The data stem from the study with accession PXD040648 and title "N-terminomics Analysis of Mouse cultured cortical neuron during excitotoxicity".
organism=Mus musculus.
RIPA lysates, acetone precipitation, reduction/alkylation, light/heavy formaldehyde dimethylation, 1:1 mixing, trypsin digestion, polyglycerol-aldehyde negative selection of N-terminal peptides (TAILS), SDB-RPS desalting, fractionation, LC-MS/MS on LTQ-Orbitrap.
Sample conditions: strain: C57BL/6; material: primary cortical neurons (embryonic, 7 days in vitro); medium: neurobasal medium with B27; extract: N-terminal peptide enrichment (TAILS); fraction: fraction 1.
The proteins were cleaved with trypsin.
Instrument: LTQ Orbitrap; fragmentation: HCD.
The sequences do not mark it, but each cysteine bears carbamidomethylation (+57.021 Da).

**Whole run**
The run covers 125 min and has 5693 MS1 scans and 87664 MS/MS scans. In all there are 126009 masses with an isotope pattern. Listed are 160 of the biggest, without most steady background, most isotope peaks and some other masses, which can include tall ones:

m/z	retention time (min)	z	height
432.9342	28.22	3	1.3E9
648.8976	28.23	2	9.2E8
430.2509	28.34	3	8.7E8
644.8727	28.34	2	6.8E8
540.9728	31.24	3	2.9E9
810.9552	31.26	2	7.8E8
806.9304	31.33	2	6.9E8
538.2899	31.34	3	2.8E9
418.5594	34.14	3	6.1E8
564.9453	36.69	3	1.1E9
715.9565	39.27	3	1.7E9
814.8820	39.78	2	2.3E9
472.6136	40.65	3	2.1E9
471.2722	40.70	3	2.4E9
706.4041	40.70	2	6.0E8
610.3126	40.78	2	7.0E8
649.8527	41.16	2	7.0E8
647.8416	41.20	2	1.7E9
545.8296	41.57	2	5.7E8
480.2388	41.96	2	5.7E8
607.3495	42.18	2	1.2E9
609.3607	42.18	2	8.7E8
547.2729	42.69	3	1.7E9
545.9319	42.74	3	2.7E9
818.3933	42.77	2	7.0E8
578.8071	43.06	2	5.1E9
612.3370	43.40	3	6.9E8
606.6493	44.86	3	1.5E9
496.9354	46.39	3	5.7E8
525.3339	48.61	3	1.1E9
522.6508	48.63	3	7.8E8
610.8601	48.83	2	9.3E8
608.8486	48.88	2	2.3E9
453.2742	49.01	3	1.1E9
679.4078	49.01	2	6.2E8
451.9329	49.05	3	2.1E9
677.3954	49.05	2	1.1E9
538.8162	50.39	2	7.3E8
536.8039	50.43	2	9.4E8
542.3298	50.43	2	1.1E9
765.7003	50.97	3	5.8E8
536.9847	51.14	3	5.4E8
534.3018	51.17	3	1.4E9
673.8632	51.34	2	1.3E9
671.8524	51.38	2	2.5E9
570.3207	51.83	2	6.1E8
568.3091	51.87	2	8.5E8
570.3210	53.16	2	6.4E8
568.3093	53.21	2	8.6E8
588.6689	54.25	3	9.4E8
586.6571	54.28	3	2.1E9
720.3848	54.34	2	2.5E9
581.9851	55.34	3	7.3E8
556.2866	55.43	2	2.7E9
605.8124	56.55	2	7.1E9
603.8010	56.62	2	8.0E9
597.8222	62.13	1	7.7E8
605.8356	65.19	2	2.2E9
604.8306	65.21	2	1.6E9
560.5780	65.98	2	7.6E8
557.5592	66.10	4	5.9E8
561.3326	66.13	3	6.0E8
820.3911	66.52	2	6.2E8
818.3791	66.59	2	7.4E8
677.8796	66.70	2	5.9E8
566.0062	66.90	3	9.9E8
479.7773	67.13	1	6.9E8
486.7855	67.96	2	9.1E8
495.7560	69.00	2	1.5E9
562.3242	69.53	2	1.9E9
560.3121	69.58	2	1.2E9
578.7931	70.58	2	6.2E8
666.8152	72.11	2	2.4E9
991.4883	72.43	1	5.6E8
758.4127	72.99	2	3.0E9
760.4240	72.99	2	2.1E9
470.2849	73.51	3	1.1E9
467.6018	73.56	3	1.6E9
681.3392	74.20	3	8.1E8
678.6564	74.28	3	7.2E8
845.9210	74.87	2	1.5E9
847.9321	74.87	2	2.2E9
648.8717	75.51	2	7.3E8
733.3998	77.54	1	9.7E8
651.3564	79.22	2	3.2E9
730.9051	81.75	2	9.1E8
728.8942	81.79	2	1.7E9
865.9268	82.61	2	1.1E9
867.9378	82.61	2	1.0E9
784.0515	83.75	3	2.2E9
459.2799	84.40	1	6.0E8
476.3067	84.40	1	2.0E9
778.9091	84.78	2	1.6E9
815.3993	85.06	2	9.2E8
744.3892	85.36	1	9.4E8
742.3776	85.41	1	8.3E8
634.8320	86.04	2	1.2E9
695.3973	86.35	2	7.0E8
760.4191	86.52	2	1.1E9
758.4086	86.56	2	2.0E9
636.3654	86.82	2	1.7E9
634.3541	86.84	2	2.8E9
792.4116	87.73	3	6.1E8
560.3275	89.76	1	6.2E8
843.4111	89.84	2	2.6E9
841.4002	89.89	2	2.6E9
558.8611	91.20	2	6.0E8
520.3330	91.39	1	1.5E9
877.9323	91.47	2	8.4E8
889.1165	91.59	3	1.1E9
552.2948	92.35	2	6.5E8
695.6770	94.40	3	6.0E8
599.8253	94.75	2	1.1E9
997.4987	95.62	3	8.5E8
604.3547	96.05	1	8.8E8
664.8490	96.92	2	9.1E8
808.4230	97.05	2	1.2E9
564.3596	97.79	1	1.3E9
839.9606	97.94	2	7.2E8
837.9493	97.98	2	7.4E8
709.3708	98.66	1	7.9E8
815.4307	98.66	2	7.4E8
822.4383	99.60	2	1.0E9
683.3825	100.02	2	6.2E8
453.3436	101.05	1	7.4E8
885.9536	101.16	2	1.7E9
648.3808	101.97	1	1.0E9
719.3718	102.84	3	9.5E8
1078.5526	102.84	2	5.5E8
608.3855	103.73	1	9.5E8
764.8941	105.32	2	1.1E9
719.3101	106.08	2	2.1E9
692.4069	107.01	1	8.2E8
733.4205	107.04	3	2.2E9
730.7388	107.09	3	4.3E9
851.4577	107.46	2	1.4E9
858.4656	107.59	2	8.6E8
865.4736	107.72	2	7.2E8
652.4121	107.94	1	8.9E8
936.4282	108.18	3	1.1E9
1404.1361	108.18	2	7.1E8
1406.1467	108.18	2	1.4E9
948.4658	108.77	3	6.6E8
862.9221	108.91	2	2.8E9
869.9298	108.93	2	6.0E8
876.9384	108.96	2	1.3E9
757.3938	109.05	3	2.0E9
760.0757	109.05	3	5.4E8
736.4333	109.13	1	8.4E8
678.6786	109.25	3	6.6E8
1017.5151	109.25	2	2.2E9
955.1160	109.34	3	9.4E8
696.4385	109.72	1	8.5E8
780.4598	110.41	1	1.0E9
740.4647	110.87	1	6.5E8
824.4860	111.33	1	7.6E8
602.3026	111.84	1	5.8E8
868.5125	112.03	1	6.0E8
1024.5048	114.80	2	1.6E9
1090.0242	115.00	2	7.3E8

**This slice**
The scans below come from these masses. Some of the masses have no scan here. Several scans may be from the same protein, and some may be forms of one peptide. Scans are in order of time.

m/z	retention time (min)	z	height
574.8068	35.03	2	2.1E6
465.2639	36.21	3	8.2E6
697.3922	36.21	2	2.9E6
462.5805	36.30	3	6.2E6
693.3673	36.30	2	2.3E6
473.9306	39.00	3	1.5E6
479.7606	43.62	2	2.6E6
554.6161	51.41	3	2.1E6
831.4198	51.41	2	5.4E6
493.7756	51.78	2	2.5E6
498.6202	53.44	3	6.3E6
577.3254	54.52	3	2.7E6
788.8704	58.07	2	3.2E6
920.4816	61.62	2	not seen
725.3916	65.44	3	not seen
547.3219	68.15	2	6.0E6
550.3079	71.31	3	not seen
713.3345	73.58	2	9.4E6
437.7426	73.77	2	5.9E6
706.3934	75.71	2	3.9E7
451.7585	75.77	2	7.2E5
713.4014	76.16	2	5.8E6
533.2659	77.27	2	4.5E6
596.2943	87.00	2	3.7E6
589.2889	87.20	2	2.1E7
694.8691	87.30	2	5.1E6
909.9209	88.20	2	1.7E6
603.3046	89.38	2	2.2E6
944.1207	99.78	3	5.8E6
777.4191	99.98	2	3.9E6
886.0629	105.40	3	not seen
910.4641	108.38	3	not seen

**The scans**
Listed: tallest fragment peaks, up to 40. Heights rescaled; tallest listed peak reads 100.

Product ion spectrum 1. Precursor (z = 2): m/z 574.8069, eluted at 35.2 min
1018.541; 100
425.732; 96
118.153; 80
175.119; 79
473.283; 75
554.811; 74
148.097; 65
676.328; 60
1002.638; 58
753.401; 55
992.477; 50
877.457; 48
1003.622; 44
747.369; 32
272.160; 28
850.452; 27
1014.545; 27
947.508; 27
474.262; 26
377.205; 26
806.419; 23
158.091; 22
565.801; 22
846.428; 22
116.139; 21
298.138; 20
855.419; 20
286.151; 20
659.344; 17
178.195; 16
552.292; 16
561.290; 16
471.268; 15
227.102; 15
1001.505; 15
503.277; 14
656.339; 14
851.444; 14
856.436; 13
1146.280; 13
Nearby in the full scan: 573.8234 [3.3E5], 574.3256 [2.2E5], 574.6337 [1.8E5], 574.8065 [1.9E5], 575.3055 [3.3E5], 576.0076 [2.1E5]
Annotation:
158.091  y1-NH3
175.119  y1
272.160  b2
286.151  y2-NH3
473.283  y4
565.801  prec-H2O 2+
659.344  y6
676.328  b6
747.369  b7
806.419  y7
846.428  b8
877.457  y8
992.477  y9
Candidate: [+28.0313]-KDAFADAVQR, probability 65%; alternatively K[+28.0313]DAFADAVQR, probability 25%
The fragments leave the site open.
Protein: Far upstream element-binding protein 2 (Khsrp, Q3U0V1)

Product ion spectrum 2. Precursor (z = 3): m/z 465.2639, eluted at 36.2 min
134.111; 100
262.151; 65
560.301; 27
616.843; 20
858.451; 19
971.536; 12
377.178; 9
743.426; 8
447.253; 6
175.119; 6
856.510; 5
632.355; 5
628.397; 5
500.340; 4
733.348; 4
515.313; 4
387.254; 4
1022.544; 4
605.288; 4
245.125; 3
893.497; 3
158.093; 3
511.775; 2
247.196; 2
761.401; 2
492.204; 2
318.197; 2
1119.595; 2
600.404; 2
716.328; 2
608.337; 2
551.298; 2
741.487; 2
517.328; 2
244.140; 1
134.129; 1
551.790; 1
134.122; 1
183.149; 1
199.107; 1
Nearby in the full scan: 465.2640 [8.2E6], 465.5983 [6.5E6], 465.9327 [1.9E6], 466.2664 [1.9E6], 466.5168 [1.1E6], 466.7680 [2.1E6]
Annotation:
134.111  a1
158.093  y1-NH3
175.119  y1
244.140  y2-H2O
245.125  y2-NH3
247.196  a2
262.151  y2
377.178  y3
387.254  internal PEK[+32.0564]
447.253  y7 2+
492.204  y4
500.340  internal LPEK[+32.0564]
511.775  y8 2+
515.313  internal PEK[+32.0564]Q
517.328  internal K[+32.0564]QID
551.298  y9-H2O 2+
551.790  y9-NH3 2+
560.301  y9 2+
605.288  y5
616.843  y10 2+
628.397  internal PEK[+32.0564]QI
716.328  y6-NH3
733.348  y6
743.426  internal PEK[+32.0564]QID
893.497  y7
1022.544  y8
1119.595  y9
Candidate: [+32.0564]-ELPEK[+32.0564]QIDDSR, probability 90%
Protein: Integrin alpha-6 (Itga6, Q61739)

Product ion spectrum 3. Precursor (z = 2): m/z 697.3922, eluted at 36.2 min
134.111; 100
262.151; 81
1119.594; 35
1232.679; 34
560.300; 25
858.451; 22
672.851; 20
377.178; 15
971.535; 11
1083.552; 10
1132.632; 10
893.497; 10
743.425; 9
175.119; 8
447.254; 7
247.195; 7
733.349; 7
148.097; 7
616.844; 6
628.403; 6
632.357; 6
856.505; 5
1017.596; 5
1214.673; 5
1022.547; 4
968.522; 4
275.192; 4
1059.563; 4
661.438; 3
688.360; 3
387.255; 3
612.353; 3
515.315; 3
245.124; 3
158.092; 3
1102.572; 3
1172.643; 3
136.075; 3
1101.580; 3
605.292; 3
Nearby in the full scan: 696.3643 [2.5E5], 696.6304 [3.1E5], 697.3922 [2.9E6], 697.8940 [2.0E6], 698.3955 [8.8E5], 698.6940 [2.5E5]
Same neutral mass as scan 2, at another charge and at about the same time. Recurring here: that scan's y5, y6, y7, y7 2+, y8, y9, y9 2+ and y10 2+.
Annotation:
134.111  a1
158.092  y1-NH3
175.119  y1
245.124  y2-NH3
247.195  a2
262.151  y2
275.192  b2
377.178  y3
387.255  internal PEK[+32.0564]
447.254  y7 2+
515.315  internal PEK[+32.0564]Q
560.300  y9 2+
605.292  y5
616.844  y10 2+
661.438  b5
733.349  y6
743.425  internal PEK[+32.0564]QID
893.497  y7
1022.547  y8
1101.580  y9-H2O
1102.572  y9-NH3
1119.594  y9
1132.632  b9
1214.673  y10-H2O
1232.679  y10
Candidate: [+32.0564]-ELPEK[+32.0564]QIDDSR, probability 90%
Protein: Integrin alpha-6 (Itga6, Q61739)

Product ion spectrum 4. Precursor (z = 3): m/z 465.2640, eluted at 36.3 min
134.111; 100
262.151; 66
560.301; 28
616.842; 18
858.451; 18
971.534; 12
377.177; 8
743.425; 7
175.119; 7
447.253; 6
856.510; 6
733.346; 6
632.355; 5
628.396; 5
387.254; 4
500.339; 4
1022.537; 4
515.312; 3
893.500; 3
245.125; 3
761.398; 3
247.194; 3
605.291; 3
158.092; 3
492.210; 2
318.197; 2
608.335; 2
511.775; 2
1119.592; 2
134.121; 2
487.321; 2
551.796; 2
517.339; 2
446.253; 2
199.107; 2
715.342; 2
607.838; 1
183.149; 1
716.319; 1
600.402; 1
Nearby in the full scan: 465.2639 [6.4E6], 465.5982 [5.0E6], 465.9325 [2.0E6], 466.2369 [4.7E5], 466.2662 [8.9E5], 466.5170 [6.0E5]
The same precursor as scan 2 and at about the same time. The peaks in common include scan 2's y6, y7, y7 2+, y8, y8 2+, y9, y9 2+ and y10 2+.
Annotation:
134.111  a1
158.092  y1-NH3
175.119  y1
245.125  y2-NH3
247.194  a2
262.151  y2
377.177  y3
387.254  internal PEK[+32.0564]
447.253  y7 2+
492.210  y4
500.339  internal LPEK[+32.0564]
511.775  y8 2+
515.312  internal PEK[+32.0564]Q
560.301  y9 2+
605.291  y5
607.838  y10-H2O 2+
608.335  y10-NH3 2+
616.842  y10 2+
628.396  internal PEK[+32.0564]QI
715.342  y6-H2O
716.319  y6-NH3
733.346  y6
743.425  internal PEK[+32.0564]QID
893.500  y7
1022.537  y8
1119.592  y9
Candidate: [+32.0564]-ELPEK[+32.0564]QIDDSR, probability 90%
Protein: Integrin alpha-6 (Itga6, Q61739)

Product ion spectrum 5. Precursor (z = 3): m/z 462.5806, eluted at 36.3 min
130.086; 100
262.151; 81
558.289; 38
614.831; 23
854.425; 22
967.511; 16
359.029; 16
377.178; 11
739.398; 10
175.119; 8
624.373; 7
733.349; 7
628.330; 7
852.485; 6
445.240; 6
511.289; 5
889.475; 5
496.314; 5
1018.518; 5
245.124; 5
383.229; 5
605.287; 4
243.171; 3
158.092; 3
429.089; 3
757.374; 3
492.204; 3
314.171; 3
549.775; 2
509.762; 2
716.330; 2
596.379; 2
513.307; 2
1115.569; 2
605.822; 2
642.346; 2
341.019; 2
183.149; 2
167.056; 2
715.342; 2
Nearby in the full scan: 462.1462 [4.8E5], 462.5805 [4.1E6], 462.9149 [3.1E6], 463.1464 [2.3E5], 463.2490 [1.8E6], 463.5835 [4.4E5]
Compared with scan 3, the neutral mass is about 8.05 Da lighter. Shared peaks include scan 3's y1, y2, y3, y5 and y6.
Annotation:
130.086  a1
158.092  y1-NH3
175.119  y1
243.171  a2
245.124  y2-NH3
262.151  y2
377.178  y3
383.229  internal PEK[+28.0313]
445.240  y7 2+
492.204  y4
496.314  internal LPEK[+28.0313]
509.762  y8 2+
511.289  internal PEK[+28.0313]Q
513.307  internal K[+28.0313]QID
549.775  y9-NH3 2+
558.289  y9 2+
605.287  y5
605.822  y10-H2O 2+
614.831  y10 2+
624.373  internal PEK[+28.0313]QI
715.342  y6-H2O
733.349  y6
739.398  internal PEK[+28.0313]QID
889.475  y7
1018.518  y8
1115.569  y9
Candidate: [+28.0313]-ELPEK[+28.0313]QIDDSR, probability 90%
Protein: Integrin alpha-6 (Itga6, Q61739)

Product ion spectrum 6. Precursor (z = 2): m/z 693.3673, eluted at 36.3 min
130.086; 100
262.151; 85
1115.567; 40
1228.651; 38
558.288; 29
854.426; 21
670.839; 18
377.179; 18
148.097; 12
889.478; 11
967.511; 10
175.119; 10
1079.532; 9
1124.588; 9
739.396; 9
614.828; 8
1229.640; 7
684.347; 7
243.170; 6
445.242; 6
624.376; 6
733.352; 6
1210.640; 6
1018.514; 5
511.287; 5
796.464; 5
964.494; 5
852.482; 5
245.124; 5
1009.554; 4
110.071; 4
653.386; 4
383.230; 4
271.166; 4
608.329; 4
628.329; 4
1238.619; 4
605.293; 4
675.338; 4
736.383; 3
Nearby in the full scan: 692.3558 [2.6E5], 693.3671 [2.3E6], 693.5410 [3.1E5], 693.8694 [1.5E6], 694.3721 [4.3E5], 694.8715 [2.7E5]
Same neutral mass as scan 5, in a different charge state and at about the same time. Shared peaks include that scan's y5, y6, y7, y7 2+, y8, y9, y9 2+ and y10 2+.
Annotation:
130.086  a1
175.119  y1
243.170  a2
245.124  y2-NH3
262.151  y2
271.166  b2
377.179  y3
383.230  internal PEK[+28.0313]
445.242  y7 2+
511.287  internal PEK[+28.0313]Q
558.288  y9 2+
605.293  y5
614.828  y10 2+
624.376  internal PEK[+28.0313]QI
653.386  b5
733.352  y6
739.396  internal PEK[+28.0313]QID
889.478  y7
1009.554  b8
1018.514  y8
1115.567  y9
1124.588  b9
1210.640  y10-H2O
1228.651  y10
Candidate: [+28.0313]-ELPEK[+28.0313]QIDDSR, probability 90%
Protein: Integrin alpha-6 (Itga6, Q61739)

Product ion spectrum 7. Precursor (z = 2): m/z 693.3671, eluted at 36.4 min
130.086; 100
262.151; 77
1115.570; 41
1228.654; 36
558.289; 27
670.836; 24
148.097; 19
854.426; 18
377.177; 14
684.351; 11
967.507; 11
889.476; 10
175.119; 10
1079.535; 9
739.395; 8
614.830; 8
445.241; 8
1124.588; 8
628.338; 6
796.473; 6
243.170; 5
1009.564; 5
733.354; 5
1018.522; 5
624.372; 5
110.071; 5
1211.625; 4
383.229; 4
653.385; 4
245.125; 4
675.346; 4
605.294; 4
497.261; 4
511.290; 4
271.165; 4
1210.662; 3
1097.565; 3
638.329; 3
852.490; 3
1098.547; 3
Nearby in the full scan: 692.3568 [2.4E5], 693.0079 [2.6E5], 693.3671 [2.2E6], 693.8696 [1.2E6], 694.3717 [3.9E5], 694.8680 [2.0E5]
Same neutral mass as scan 5, in a different charge state and at about the same time. The peaks in common include scan 5's y5, y6, y7, y7 2+, y8, y9, y9 2+ and y10 2+.
Annotation:
130.086  a1
175.119  y1
243.170  a2
245.125  y2-NH3
262.151  y2
271.165  b2
377.177  y3
383.229  internal PEK[+28.0313]
445.241  y7 2+
497.261  b4
511.290  internal PEK[+28.0313]Q
558.289  y9 2+
605.294  y5
614.830  y10 2+
624.372  internal PEK[+28.0313]QI
653.385  b5
733.354  y6
739.395  internal PEK[+28.0313]QID
889.476  y7
1009.564  b8
1018.522  y8
1097.565  y9-H2O
1098.547  y9-NH3
1115.570  y9
1124.588  b9
1211.625  b10
1228.654  y10
Candidate: [+28.0313]-ELPEK[+28.0313]QIDDSR, probability 90%
Protein: Integrin alpha-6 (Itga6, Q61739)

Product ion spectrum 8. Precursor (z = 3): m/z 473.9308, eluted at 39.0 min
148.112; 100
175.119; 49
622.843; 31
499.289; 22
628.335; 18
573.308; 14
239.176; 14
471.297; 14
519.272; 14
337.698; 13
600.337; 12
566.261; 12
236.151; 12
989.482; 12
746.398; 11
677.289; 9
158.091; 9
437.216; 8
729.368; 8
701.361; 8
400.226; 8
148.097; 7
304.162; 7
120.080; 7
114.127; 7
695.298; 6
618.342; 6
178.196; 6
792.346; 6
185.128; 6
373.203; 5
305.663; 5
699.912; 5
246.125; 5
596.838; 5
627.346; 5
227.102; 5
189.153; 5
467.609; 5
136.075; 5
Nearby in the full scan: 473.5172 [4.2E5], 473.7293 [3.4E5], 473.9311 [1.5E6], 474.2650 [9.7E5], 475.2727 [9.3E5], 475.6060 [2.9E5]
Annotation:
120.080  imm. F
148.112  a1
158.091  y1-NH3
175.119  y1
185.128  internal IA
337.698  b5 2+
499.289  internal VK[+28.0313]QD
519.272  y4
573.308  y9 2+
618.342  y5
622.843  y10 2+
729.368  y6-NH3
746.398  y6
989.482  y8
Candidate: [+28.0313]-FVK[+28.0313]QDQVCIAR, probability 90%
Protein: Eukaryotic peptide chain release factor GTP-binding subunit ERF3A (Gspt1, Q8R050) (or a close relative)

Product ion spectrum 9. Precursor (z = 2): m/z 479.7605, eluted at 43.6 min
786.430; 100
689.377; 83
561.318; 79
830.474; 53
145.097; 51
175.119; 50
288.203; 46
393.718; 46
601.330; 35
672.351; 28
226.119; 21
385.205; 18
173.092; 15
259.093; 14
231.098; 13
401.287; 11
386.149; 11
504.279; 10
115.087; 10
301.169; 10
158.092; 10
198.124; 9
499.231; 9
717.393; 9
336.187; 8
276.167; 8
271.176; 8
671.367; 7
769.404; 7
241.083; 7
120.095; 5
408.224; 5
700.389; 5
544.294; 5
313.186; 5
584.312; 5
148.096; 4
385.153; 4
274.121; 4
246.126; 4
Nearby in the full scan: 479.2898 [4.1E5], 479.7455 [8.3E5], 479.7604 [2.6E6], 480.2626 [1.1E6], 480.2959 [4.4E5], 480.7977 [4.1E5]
Annotation:
145.097  a2
158.092  y1-NH3
173.092  b2
175.119  y1
198.124  internal PQ-CO
226.119  internal PQ
246.126  internal CL-CO
271.176  y2-NH3
274.121  internal CL
288.203  y2
385.205  y6-NH3 2+
386.149  internal PQC
393.718  y6 2+
401.287  y3
499.231  internal PQCL
544.294  y4-NH3
561.318  y4
672.351  y5-NH3
689.377  y5
769.404  y6-NH3
786.430  y6
Candidate: TAPQCLLR, probability 99%
Protein: Ubiquitin-conjugating enzyme E2 Z (Ube2z, Q3UE37)

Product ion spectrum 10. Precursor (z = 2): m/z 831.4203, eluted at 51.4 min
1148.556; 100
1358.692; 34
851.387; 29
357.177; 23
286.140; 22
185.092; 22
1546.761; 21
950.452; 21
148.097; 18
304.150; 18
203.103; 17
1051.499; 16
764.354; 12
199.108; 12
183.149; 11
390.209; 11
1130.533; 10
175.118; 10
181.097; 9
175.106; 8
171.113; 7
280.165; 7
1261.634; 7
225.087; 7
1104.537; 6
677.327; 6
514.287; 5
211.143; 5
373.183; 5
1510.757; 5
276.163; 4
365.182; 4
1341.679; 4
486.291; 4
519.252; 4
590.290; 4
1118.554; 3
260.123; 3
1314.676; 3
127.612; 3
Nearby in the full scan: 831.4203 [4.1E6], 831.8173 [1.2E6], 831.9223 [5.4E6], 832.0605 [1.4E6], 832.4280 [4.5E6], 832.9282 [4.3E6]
Annotation:
171.113  internal TP-CO
175.106  a2
175.118  y1
181.097  internal TP-H2O
183.149  internal PL-CO
185.092  b2-H2O
199.108  internal TP
203.103  b2
211.143  internal PL
276.163  y2
286.140  b3-H2O
304.150  b3
373.183  y3-NH3
390.209  y3
486.291  a5
514.287  b5
519.252  y4
590.290  y5
677.327  y6
764.354  y7
851.387  y8
950.452  y9
1051.499  y10
1130.533  y11-H2O
1148.556  y11
1261.634  y12
1341.679  y13-NH3
1358.692  y13
1546.761  y15
Candidate: [+28.0313]-SSTPLPTVSSSAENTR, probability 90%
Protein: Lamina-associated polypeptide 2, isoforms beta/delta/epsilon/gamma (Tmpo, Q61029)

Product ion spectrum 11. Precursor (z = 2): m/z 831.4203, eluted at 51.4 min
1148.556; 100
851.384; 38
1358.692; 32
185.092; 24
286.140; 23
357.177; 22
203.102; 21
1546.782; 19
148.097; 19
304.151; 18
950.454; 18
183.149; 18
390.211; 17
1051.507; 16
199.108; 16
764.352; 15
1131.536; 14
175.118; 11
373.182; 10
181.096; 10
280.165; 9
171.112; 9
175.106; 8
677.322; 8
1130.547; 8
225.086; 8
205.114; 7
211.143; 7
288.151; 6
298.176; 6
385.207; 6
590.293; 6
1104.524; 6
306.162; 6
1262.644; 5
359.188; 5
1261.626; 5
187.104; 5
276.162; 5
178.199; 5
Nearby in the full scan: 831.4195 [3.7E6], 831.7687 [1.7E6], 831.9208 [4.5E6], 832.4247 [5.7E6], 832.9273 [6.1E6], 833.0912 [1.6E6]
The same precursor as scan 10 and at about the same time. Shared peaks include scan 10's y7, y8, y9, y10, y11, y12, y13 and y15.
Annotation:
171.112  internal TP-CO
175.106  a2
175.118  y1
181.096  internal TP-H2O
183.149  internal PL-CO
185.092  b2-H2O
199.108  internal TP
203.102  b2
211.143  internal PL
276.162  y2
280.165  internal PTV-H2O
286.140  b3-H2O
298.176  internal PTV
304.151  b3
373.182  y3-NH3
385.207  internal PTVS
390.211  y3
590.293  y5
677.322  y6
764.352  y7
851.384  y8
950.454  y9
1051.507  y10
1130.547  y11-H2O
1131.536  y11-NH3
1148.556  y11
1261.626  y12
1358.692  y13
1546.782  y15
Candidate: [+28.0313]-SSTPLPTVSSSAENTR, probability 90%
Protein: Lamina-associated polypeptide 2, isoforms beta/delta/epsilon/gamma (Tmpo, Q61029)

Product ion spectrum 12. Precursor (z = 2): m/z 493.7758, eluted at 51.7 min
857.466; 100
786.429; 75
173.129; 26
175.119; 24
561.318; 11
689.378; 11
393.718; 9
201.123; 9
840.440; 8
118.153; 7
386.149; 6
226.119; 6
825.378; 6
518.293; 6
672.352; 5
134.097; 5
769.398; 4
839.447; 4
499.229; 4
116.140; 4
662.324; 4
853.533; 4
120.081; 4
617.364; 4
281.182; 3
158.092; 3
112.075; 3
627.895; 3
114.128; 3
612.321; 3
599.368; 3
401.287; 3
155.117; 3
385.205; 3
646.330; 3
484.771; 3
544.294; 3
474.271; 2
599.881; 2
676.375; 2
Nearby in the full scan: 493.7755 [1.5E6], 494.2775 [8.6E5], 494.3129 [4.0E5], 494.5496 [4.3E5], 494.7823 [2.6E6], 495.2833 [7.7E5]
Relative to scan 9, the neutral mass is about 28.03 Da heavier. Recurring here: that scan's y1, y3, y4, y5, y6 and y6 2+. Shifted by that mass: that scan's b2 to 201.123.
Annotation:
158.092  y1-NH3
173.129  a2
175.119  y1
201.123  b2
226.119  internal PQ
385.205  y6-NH3 2+
386.149  internal PQC
393.718  y6 2+
401.287  y3
484.771  prec-H2O 2+
544.294  y4-NH3
561.318  y4
612.321  internal PQCLL
672.352  y5-NH3
689.378  y5
769.398  y6-NH3
786.429  y6
840.440  y7-NH3
857.466  y7
Candidate: [+28.0313]-TAPQCLLR, probability 90%
Protein: Ubiquitin-conjugating enzyme E2 Z (Ube2z, Q3UE37)

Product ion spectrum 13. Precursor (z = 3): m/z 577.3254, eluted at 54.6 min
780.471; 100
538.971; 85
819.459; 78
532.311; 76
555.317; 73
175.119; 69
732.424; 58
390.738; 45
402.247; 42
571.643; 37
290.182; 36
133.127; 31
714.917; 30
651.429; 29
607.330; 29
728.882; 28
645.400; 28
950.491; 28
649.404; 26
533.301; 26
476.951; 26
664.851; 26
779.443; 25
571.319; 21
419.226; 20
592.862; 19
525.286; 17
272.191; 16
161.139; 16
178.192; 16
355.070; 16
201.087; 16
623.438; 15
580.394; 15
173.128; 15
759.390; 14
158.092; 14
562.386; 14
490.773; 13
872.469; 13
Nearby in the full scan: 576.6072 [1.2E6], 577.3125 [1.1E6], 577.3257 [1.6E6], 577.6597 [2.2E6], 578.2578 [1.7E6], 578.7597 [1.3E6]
Annotation:
158.092  y1-NH3
175.119  y1
402.247  y4
476.951  y12 3+
538.971  y14 3+
571.319  prec-H2O 3+
571.643  prec-NH3 3+
592.862  y10 2+
649.404  y11 2+
714.917  y12 2+
728.882  b13 2+
779.443  y13 2+
872.469  y8
Candidate: [+28.0313]-SGEMIK[+28.0313]K[+28.0313]IQNDAGVR, probability 90%
Protein: Far upstream element-binding protein 2 (Khsrp, Q3U0V1)

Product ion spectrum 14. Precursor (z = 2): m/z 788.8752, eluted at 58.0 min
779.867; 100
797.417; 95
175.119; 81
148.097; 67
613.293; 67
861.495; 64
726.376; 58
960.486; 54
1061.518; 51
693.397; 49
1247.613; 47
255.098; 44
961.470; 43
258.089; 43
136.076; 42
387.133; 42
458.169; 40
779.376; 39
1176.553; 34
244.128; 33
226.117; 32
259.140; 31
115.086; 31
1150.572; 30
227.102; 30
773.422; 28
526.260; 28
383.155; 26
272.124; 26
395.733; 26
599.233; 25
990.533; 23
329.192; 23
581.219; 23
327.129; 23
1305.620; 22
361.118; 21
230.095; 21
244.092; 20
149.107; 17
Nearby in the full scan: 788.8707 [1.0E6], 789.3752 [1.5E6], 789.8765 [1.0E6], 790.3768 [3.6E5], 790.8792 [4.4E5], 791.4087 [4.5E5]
Annotation:
175.119  y1
329.192  y3
361.118  internal CEA
387.133  internal PCE
395.733  y8 2+
458.169  internal EAPC
693.397  y7
773.422  y8-NH3
779.867  prec-H2O 2+
861.495  y9
990.533  y10
1150.572  y11
1247.613  y12
Candidate: EEAPCEAPPGPLPGR, probability 99%
Protein: PH domain leucine-rich repeat-containing protein phosphatase 1 (Phlpp1, Q8CHE4)

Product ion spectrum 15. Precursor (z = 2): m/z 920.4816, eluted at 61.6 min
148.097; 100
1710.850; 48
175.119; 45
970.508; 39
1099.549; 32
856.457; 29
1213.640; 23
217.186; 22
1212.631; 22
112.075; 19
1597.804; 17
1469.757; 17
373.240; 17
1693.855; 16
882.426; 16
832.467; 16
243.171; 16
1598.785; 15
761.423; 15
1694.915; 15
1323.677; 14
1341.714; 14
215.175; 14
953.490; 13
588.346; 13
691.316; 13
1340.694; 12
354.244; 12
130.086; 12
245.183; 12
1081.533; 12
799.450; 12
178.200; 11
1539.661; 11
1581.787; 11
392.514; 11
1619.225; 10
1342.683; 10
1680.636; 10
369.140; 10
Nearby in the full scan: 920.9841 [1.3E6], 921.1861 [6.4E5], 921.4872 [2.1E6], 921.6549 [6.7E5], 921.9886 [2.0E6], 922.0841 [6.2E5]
Annotation:
130.086  b1
175.119  y1
215.175  a2
243.171  b2
588.346  y5
799.450  y7
856.457  y8
953.490  y9-NH3
970.508  y9
1081.533  y10-H2O
1099.549  y10
1212.631  y11
1213.640  y11 isotope
1323.677  y12-NH3
1340.694  y12
1597.804  y14
1693.855  y15-NH3
Candidate: [+28.0313]-TLQEQLENGPNTQLAR, probability 90%
Protein: Ribosome-binding protein 1 (Rrbp1, Q99PL5)

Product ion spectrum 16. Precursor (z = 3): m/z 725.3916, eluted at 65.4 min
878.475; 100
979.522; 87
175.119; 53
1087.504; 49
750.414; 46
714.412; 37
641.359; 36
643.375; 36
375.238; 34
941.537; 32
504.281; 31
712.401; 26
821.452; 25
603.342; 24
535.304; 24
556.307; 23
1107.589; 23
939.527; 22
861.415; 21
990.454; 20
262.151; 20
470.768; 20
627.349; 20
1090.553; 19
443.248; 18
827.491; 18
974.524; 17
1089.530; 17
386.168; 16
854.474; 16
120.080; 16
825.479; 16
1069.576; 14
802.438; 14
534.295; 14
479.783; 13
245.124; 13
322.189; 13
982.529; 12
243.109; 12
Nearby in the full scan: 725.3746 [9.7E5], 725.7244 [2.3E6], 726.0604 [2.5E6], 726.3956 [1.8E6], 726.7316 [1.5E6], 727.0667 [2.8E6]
Annotation:
120.080  imm. F
175.119  y1
243.109  internal NQ
245.124  y2-NH3
262.151  y2
375.238  y3
386.168  b4
504.281  y4
534.295  b10 2+
603.342  y5
641.359  b6
712.401  b7
750.414  y6
821.452  y7
825.479  b8
878.475  y8
939.527  b9
979.522  y9
1090.553  y10-NH3
1107.589  y10
Candidate: [+28.0313]-GGENVK[+28.0313]AINQQTGAFVEISR, probability 90%
Protein: Far upstream element-binding protein 2 (Khsrp, Q3U0V1)

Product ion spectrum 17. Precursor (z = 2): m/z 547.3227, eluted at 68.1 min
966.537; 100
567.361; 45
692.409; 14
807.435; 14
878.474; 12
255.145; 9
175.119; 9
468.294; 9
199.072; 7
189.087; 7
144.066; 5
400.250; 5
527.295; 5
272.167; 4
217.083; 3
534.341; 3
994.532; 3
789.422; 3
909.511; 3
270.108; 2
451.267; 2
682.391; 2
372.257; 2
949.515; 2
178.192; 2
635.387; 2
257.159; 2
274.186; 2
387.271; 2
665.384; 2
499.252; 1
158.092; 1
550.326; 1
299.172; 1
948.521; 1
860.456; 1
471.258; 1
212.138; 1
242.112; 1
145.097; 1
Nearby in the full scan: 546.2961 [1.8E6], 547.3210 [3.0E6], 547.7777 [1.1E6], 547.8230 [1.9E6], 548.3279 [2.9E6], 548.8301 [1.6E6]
Annotation:
158.092  y1-NH3
175.119  y1
255.145  y2-NH3
299.172  b4
451.267  y4-NH3
468.294  y4
567.361  y5
682.391  y6
909.511  y9
948.521  y10-H2O
949.515  y10-NH3
966.537  y10
Candidate: [+28.0313]-VGGGIDVPVPR, probability 90%
Protein: Far upstream element-binding protein 2 (Khsrp, Q3U0V1)

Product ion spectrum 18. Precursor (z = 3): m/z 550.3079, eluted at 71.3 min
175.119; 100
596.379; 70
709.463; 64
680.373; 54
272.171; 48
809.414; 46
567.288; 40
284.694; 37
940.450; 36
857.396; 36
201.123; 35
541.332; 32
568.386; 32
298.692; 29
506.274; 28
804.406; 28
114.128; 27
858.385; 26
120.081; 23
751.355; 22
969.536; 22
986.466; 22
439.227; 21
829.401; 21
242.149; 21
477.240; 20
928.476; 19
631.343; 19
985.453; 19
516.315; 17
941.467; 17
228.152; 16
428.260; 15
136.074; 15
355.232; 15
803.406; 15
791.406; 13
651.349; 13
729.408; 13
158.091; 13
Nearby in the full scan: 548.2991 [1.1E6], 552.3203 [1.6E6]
Annotation:
136.074  imm. Y
158.091  y1-NH3
175.119  y1
242.149  b5 2+
298.692  b6 2+
355.232  b7 2+
439.227  y3
567.288  y4
596.379  b6
680.373  y5
709.463  b7
791.406  y6-H2O
809.414  y6
940.450  y7
969.536  b9
Candidate: [+28.0313]-SGK[+28.0313]GPILMELQTYR, probability 90%
Protein: Pyruvate dehydrogenase E1 component subunit alpha, somatic form, mitochondrial (Pdha1, P35486)

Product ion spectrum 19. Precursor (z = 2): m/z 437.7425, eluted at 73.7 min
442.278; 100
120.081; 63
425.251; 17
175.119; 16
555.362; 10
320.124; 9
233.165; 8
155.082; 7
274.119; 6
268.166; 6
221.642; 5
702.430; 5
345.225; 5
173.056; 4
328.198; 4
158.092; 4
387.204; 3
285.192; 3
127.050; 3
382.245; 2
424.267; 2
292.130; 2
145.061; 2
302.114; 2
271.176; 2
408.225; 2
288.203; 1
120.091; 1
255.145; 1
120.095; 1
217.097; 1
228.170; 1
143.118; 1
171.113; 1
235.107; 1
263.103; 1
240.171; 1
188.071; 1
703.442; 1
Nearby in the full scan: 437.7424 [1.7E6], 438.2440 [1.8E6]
Annotation:
120.081  imm. F
143.118  internal GL-CO
145.061  a2
155.082  internal PG
158.092  y1-NH3
171.113  internal GL
173.056  b2
175.119  y1
221.642  y4 2+
235.107  internal DF-CO
263.103  internal DF
268.166  internal IPG
271.176  y2-NH3
288.203  y2
292.130  a3
302.114  b3-H2O
320.124  b3
328.198  y3-NH3
345.225  y3
424.267  y4-H2O
425.251  y4-NH3
442.278  y4
555.362  y5
702.430  y6
Candidate: GDFIPGLR, probability 99%
Protein: Pyruvate dehydrogenase E1 component subunit alpha, somatic form, mitochondrial (Pdha1, P35486)

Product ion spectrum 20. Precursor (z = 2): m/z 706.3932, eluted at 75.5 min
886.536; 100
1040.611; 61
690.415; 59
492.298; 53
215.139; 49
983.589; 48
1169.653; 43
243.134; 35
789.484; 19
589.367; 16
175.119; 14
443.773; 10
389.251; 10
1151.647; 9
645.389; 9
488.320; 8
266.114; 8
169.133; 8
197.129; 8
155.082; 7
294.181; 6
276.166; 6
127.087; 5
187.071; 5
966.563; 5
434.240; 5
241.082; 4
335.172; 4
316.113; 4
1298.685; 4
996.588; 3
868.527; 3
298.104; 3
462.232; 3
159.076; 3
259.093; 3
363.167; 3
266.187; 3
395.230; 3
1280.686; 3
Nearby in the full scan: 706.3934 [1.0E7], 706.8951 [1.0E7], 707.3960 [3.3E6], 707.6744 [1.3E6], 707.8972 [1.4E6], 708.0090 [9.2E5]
Annotation:
127.087  internal GP-CO
155.082  internal GP
159.076  internal EG-CO
169.133  internal PV-CO
175.119  y1
187.071  internal EG
197.129  internal PV
215.139  a2
241.082  internal EE-H2O
243.134  b2
259.093  internal EE
276.166  y2
294.181  internal PPV
298.104  internal EEG-H2O
316.113  internal EEG
389.251  y3
395.230  internal PPVT
443.773  y8 2+
488.320  y4
492.298  y9 2+
589.367  y5
690.415  y6
789.484  y7
868.527  y8-H2O
886.536  y8
966.563  y9-NH3
983.589  y9
1040.611  y10
1151.647  y11-H2O
1169.653  y11
1280.686  y12-H2O
Candidate: LEEGPPVTTVLTR, probability 99%
Protein: Pyruvate dehydrogenase E1 component subunit alpha, somatic form, mitochondrial (Pdha1, P35486)

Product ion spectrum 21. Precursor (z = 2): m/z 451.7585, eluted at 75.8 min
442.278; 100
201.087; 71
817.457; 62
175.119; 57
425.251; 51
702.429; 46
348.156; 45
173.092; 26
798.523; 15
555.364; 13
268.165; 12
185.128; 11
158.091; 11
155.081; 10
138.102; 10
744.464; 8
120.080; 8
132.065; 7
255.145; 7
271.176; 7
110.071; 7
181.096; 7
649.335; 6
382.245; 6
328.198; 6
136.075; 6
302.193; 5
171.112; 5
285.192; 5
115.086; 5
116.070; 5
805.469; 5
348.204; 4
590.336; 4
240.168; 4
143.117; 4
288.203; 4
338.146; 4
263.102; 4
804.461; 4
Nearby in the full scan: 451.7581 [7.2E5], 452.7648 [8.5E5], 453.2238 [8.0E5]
Against scan 19, this peptide measures about 28.03 Da heavier. Recurring here: scan 19's y1, y2, y4, y5 and y6. Moved by the same mass: scan 19's b2 to 201.087, b3 to 348.156.
Annotation:
120.080  imm. F
143.117  internal GL-CO
155.081  internal PG
158.091  y1-NH3
171.112  internal GL
173.092  a2
175.119  y1
201.087  b2
263.102  internal DF
268.165  internal IPG
271.176  y2-NH3
288.203  y2
328.198  y3-NH3
348.156  b3
425.251  y4-NH3
442.278  y4
555.364  y5
702.429  y6
817.457  y7
Candidate: [+28.0313]-GDFIPGLR, probability 90%
Protein: Pyruvate dehydrogenase E1 component subunit alpha, somatic form, mitochondrial (Pdha1, P35486)

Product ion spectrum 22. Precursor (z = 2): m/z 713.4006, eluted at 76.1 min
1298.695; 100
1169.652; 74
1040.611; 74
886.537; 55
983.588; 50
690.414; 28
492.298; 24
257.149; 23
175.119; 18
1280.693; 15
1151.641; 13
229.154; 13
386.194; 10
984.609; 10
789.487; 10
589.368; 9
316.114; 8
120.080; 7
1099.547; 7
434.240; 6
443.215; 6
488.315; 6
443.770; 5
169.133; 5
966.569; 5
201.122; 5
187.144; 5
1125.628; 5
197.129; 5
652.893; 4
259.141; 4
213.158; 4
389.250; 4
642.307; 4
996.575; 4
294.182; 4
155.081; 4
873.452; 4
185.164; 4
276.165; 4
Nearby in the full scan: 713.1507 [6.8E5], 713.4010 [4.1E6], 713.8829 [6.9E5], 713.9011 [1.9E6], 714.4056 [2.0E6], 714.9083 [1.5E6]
Against scan 20, this peptide measures about 14.01 Da heavier. Shared peaks include that scan's y6, y7, y8, y8 2+, y9, y9 2+, y10 and y11. Moved by the same mass: scan 20's b2 to 257.149.
Annotation:
155.081  internal GP
169.133  internal PV-CO
175.119  y1
185.164  internal VL-CO
197.129  internal PV
201.122  internal VT
213.158  internal VL
229.154  a2
257.149  b2
259.141  y2-NH3
276.165  y2
294.182  internal PPV
386.194  b3
389.250  y3
443.215  b4
443.770  y8 2+
488.315  y4
492.298  y9 2+
589.368  y5
690.414  y6
789.487  y7
886.537  y8
966.569  y9-NH3
983.588  y9
1040.611  y10
1151.641  y11-H2O
1169.652  y11
Candidate: LE[+14.0157]EGPPVTTVLTR, probability 65%; alternatively other, probability 35%
Protein: Pyruvate dehydrogenase E1 component subunit alpha, somatic form, mitochondrial (Pdha1, P35486), if the peptide is right

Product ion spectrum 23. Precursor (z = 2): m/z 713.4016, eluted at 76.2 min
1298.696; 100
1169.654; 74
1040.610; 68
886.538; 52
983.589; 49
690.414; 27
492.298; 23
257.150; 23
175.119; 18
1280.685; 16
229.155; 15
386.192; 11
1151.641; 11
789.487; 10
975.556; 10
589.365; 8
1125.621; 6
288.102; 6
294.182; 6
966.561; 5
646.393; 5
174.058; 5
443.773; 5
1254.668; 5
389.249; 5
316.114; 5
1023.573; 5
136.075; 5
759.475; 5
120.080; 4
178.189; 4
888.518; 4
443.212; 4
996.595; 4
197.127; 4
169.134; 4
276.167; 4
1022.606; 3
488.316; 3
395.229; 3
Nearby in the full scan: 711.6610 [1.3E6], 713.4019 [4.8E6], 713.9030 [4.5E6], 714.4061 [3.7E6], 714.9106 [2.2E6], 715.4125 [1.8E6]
Against scan 20, the neutral mass is about 14.02 Da heavier. Shared peaks include scan 20's y6, y7, y8, y8 2+, y9, y9 2+, y10 and y11. Shifted by that mass: that scan's b2 to 257.150.
Annotation:
169.134  internal PV-CO
175.119  y1
197.127  internal PV
229.155  a2
257.150  b2
276.167  y2
294.182  internal PPV
386.192  b3
389.249  y3
395.229  internal PPVT
443.212  b4
443.773  y8 2+
488.316  y4
492.298  y9 2+
589.365  y5
690.414  y6
789.487  y7
886.538  y8
966.561  y9-NH3
983.589  y9
1022.606  y10-H2O
1023.573  y10-NH3
1040.610  y10
1151.641  y11-H2O
1169.654  y11
Candidate: LE[+14.0157]EGPPVTTVLTR, probability 50%; alternatively other, probability 50%
Protein: Pyruvate dehydrogenase E1 component subunit alpha, somatic form, mitochondrial (Pdha1, P35486), if the peptide is right

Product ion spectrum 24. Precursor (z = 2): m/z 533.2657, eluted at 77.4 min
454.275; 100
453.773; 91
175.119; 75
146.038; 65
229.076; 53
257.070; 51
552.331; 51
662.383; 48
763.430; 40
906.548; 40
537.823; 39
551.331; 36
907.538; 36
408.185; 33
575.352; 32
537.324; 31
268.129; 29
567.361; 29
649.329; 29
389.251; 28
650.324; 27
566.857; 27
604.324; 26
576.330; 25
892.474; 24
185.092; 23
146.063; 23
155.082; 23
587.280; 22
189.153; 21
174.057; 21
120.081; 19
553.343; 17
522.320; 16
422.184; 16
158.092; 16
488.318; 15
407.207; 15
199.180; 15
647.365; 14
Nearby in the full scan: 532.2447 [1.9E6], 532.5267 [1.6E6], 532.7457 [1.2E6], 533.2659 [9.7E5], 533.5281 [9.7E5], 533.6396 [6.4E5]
Annotation:
146.063  a1
158.092  y1-NH3
174.057  b1
175.119  y1
389.251  y3
488.318  y4
575.352  y5
662.383  y6
763.430  y7
892.474  y8
Candidate: [+42.0106]-METSSVLTR, probability 99%
Protein: Cytosolic endo-beta-N-acetylglucosaminidase (Engase, Q8BX80)

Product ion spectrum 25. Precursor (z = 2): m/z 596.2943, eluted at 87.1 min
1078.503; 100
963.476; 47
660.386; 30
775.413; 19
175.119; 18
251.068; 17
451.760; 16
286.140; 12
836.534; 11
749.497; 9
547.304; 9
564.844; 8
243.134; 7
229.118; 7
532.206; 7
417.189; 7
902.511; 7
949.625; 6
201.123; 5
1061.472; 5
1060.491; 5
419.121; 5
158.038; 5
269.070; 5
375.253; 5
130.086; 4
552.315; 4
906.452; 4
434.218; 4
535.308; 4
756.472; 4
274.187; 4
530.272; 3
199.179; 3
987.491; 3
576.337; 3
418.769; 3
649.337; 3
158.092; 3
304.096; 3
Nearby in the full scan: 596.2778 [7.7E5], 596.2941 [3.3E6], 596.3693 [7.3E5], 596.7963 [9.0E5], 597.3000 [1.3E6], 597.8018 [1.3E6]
Annotation: no ion series assigned
Candidate: no reliable match

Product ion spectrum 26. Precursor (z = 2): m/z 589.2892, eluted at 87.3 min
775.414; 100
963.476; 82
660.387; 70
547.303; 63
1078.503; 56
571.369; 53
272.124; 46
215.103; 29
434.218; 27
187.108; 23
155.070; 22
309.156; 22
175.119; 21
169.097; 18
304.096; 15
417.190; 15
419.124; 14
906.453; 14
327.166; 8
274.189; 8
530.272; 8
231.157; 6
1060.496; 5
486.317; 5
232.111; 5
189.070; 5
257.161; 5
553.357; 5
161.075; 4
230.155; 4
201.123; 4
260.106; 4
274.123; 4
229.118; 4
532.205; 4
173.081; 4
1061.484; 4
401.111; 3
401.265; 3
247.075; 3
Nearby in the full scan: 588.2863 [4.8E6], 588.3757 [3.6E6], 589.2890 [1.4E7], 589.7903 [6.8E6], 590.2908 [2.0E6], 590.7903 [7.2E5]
Annotation:
161.075  internal GM-CO
175.119  y1
187.108  a2
189.070  internal GM
201.123  internal DI-CO
215.103  b2
229.118  internal DI
232.111  internal CV-CO
247.075  internal MD
257.161  y2-NH3
260.106  internal CV
272.124  b3
274.123  internal LC
274.189  y2
304.096  internal DGM
417.190  y3-NH3
419.124  internal DGMD
434.218  y3
530.272  y4-NH3
547.303  y4
660.387  y5
775.414  y6
906.453  y7
963.476  y8
1060.496  y9-H2O
1061.484  y9-NH3
1078.503  y9
Candidate: VDGMDILCVR, probability 99%
Protein: Pyruvate dehydrogenase E1 component subunit alpha, somatic form, mitochondrial (Pdha1, P35486)

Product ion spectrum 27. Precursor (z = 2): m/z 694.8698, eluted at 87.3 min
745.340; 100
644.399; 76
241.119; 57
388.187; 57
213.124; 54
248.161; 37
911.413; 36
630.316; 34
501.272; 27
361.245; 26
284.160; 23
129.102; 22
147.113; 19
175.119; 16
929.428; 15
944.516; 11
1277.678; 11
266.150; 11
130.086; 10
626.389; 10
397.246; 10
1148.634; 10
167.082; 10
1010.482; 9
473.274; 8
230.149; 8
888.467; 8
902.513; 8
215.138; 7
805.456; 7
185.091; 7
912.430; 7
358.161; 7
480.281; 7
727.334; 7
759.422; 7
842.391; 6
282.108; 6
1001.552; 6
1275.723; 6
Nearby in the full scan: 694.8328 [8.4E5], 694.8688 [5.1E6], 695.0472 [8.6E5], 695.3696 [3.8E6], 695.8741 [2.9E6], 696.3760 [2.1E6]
Annotation:
129.102  y1-H2O
130.086  y1-NH3
147.113  y1
167.082  internal PS-H2O
185.091  internal PS
213.124  a2
215.138  internal LT
230.149  y2-H2O
241.119  b2
248.161  y2
266.150  internal PSV-H2O
284.160  internal PSV
358.161  internal LED
361.245  y3
388.187  b3
397.246  internal PSVL
473.274  a4
501.272  b4
626.389  y6-H2O
630.316  b5
644.399  y6
727.334  b6-H2O
745.340  b6
759.422  y7
842.391  b7
888.467  y8
911.413  b8-H2O
929.428  b8
1001.552  y9
1010.482  b9-H2O
Candidate: PE[+14.0157]FLEDPSVLTK, probability 85%; alternatively other, probability 15%
Protein: Lamina-associated polypeptide 2, isoforms beta/delta/epsilon/gamma (Tmpo, Q61029)

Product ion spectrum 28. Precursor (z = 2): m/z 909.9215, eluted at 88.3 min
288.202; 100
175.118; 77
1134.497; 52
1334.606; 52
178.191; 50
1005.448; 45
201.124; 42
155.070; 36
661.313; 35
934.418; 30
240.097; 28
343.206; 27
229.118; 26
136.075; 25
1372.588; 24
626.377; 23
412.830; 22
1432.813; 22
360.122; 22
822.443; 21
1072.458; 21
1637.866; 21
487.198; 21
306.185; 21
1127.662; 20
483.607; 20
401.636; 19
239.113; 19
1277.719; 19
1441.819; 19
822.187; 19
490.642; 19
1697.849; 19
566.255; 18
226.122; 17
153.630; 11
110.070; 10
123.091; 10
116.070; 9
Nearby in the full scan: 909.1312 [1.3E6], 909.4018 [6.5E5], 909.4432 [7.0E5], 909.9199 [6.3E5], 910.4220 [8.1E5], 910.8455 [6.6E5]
Annotation:
175.118  y1
201.124  a2
229.118  b2
288.202  y2
661.313  y5
934.418  y8
1005.448  y9
1134.497  y10
1334.606  y12
Candidate: DLQQSIEAASDEEDLR, probability 99%
Protein: Protein kinase C and casein kinase II substrate protein 3 (Pacsin3, Q99JB8)

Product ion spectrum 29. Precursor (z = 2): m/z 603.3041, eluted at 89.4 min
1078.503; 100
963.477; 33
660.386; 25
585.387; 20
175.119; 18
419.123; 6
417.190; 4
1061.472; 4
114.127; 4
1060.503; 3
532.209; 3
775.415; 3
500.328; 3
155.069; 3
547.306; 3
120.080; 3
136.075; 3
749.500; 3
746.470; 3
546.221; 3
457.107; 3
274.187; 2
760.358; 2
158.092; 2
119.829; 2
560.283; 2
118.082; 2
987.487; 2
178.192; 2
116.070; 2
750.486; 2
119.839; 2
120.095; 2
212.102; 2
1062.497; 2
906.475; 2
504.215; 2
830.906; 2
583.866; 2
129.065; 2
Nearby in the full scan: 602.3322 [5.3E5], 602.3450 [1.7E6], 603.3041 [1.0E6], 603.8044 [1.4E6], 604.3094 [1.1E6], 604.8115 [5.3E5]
Compared with scan 26, this peptide measures about 28.03 Da heavier. Recurring here: scan 26's y1, y2, y4, y5, y6, y8 and y9.
Annotation:
158.092  y1-NH3
175.119  y1
274.187  y2
417.190  y3-NH3
419.123  internal DGMD
546.221  b5
547.306  y4
660.386  y5
775.415  y6
963.477  y8
1060.503  y9-H2O
1061.472  y9-NH3
1078.503  y9
Candidate: [+28.0313]-VDGMDILCVR, probability 90%
Protein: Pyruvate dehydrogenase E1 component subunit alpha, somatic form, mitochondrial (Pdha1, P35486)

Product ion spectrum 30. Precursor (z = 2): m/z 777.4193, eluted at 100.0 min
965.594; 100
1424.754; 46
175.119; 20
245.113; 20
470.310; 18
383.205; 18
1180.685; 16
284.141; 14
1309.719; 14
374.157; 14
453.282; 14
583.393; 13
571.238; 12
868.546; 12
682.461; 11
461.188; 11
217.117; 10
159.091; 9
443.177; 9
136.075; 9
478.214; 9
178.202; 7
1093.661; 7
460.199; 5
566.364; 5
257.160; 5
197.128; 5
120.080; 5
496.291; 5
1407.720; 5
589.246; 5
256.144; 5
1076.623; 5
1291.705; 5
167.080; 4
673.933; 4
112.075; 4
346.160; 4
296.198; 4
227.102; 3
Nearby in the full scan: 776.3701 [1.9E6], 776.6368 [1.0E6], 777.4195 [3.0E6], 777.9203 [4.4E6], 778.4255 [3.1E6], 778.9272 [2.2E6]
Annotation:
159.091  imm. W
175.119  y1
197.128  internal PV
217.117  a2
227.102  b2-H2O
245.113  b2
256.144  internal PW-CO
257.160  y2-NH3
284.141  internal PW
296.198  internal PVV
346.160  a3
374.157  b3
383.205  internal PWV
443.177  b4-H2O
453.282  y4-NH3
461.188  b4
470.310  y4
496.291  internal PWVL
566.364  y5-NH3
571.238  b5-H2O
583.393  y5
589.246  b5
682.461  y6
868.546  y7
965.594  y8
1076.623  y9-NH3
1093.661  y9
1180.685  y10
1309.719  y11
1407.720  y12-NH3
1424.754  y12
Candidate: [+28.0313]-TDESQPWVLPVVR, probability 90%
Protein: Aspartate aminotransferase, cytoplasmic (Got1, P05201)

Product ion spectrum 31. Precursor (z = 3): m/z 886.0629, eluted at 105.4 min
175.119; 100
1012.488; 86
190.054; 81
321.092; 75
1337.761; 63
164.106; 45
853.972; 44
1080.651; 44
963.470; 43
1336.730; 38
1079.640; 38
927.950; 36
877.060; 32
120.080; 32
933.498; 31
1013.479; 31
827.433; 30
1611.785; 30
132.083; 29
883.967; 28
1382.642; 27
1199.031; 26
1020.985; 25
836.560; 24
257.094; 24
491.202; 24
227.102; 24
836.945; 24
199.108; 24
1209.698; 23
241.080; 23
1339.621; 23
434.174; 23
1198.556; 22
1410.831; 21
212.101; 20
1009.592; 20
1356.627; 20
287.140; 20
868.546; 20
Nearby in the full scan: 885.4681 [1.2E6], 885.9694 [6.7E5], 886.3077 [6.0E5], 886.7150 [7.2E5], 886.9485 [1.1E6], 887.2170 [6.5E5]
Annotation:
120.080  imm. F
175.119  y1
190.054  b1
927.950  y17 2+
963.470  y18 2+
1020.985  y19 2+
1382.642  y12-NH3
Candidate: [+42.0106]-M[+15.9949]APEEDAGGEVLGGSFWEAGNYRR, probability 90%
Protein: Protein kinase C and casein kinase II substrate protein 3 (Pacsin3, Q99JB8)

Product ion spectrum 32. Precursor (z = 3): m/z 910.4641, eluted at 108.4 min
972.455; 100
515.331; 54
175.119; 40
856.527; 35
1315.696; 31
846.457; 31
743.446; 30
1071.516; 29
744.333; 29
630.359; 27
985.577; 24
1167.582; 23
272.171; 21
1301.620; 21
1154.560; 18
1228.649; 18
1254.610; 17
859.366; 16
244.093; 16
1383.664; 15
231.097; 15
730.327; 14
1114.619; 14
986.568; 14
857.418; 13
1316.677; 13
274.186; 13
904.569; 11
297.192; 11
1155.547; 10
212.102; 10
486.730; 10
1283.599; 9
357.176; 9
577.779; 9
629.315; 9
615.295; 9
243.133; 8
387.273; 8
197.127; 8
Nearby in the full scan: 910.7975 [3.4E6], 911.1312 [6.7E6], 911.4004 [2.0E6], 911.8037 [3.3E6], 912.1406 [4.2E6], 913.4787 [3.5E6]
Annotation:
175.119  y1
231.097  internal TE
243.133  b2
244.093  internal NE
274.186  y2
357.176  internal LDQ
387.273  y3
486.730  b8 2+
515.331  y4
577.779  b10-H2O 2+
629.315  b5
630.359  y5
743.446  y6
744.333  b6
856.527  y7
857.418  b7
972.455  b8
985.577  y8
1071.516  b9
1114.619  y9
1154.560  b10-H2O
1155.547  b10-NH3
1228.649  y10
1283.599  b11-H2O
1301.620  b11
1315.696  y11
Candidate: LEDK[+28.0313]DDLDVTELSNEELLDQLVR, probability 85%; alternatively other, probability 15%
Protein: Lamina-associated polypeptide 2, isoforms beta/delta/epsilon/gamma (Tmpo, Q61029)

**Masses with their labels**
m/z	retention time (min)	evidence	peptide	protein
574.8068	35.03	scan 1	[+28.0313]-KDAFADAVQR (site uncertain)	Khsrp
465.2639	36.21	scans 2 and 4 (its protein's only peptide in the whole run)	[+32.0564]-ELPEK[+32.0564]QIDDSR	Itga6 (rests on one peptide)
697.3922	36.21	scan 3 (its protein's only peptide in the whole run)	[+32.0564]-ELPEK[+32.0564]QIDDSR	Itga6 (rests on one peptide)
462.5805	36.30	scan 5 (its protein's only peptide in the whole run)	[+28.0313]-ELPEK[+28.0313]QIDDSR	Itga6 (rests on one peptide)
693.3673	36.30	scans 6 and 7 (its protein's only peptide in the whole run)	[+28.0313]-ELPEK[+28.0313]QIDDSR	Itga6 (rests on one peptide)
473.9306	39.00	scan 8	[+28.0313]-FVK[+28.0313]QDQVCIAR	Gspt1 (or a close relative)
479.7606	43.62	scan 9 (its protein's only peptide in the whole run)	TAPQCLLR	Ube2z (rests on one peptide)
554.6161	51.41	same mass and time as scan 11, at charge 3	[+28.0313]-SSTPLPTVSSSAENTR	Tmpo
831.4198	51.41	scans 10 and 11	[+28.0313]-SSTPLPTVSSSAENTR	Tmpo
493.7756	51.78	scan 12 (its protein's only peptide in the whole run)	[+28.0313]-TAPQCLLR	Ube2z (rests on one peptide)
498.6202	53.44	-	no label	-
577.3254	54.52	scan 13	[+28.0313]-SGEMIK[+28.0313]K[+28.0313]IQNDAGVR	Khsrp
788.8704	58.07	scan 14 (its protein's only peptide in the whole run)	EEAPCEAPPGPLPGR	Phlpp1 (rests on one peptide)
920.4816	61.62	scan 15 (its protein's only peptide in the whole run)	[+28.0313]-TLQEQLENGPNTQLAR	Rrbp1 (rests on one peptide)
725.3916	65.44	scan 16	[+28.0313]-GGENVK[+28.0313]AINQQTGAFVEISR	Khsrp
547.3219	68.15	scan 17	[+28.0313]-VGGGIDVPVPR	Khsrp
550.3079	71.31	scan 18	[+28.0313]-SGK[+28.0313]GPILMELQTYR	Pdha1
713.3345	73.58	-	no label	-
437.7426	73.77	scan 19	GDFIPGLR	Pdha1
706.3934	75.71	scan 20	LEEGPPVTTVLTR	Pdha1
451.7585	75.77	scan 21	[+28.0313]-GDFIPGLR	Pdha1
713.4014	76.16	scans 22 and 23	LE[+14.0157]EGPPVTTVLTR (uncertain)	Pdha1, if the peptide is right
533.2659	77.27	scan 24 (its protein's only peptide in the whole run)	[+42.0106]-METSSVLTR	Engase (rests on one peptide)
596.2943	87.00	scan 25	no label	-
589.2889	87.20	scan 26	VDGMDILCVR	Pdha1
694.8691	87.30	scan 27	PE[+14.0157]FLEDPSVLTK	Tmpo
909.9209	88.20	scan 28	DLQQSIEAASDEEDLR	Pacsin3
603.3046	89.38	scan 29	[+28.0313]-VDGMDILCVR	Pdha1
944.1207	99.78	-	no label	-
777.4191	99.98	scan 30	[+28.0313]-TDESQPWVLPVVR	Got1
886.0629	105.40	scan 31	[+42.0106]-M[+15.9949]APEEDAGGEVLGGSFWEAGNYRR	Pacsin3
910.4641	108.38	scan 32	LEDK[+28.0313]DDLDVTELSNEELLDQLVR	Tmpo

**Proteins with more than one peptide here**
- Scans 1, 13, 16 and 17: 4 peptides of Far upstream element-binding protein 2 (Khsrp, Q3U0V1). These scans cover residues 72-81, 322-332, 342-356 and 444-463 of its 748 residues.
- Scans 10, 11, 27 and 32: 3 peptides of Lamina-associated polypeptide 2, isoforms beta/delta/epsilon/gamma (Tmpo, Q61029). These scans cover residues 2-13, 103-125 and 157-172 of its 452 residues.
- Scans 18, 19, 20, 21, 26 and 29: 4 peptides of Pyruvate dehydrogenase E1 component subunit alpha, somatic form, mitochondrial (Pdha1, P35486). These scans cover residues 46-58, 246-263 and 275-288 of its 390 residues. Scans 22 and 23 may belong here too.
- Scans 28 and 31: 2 peptides of Protein kinase C and casein kinase II substrate protein 3 (Pacsin3, Q99JB8). These scans cover residues 1-24 and 267-282 of its 424 residues.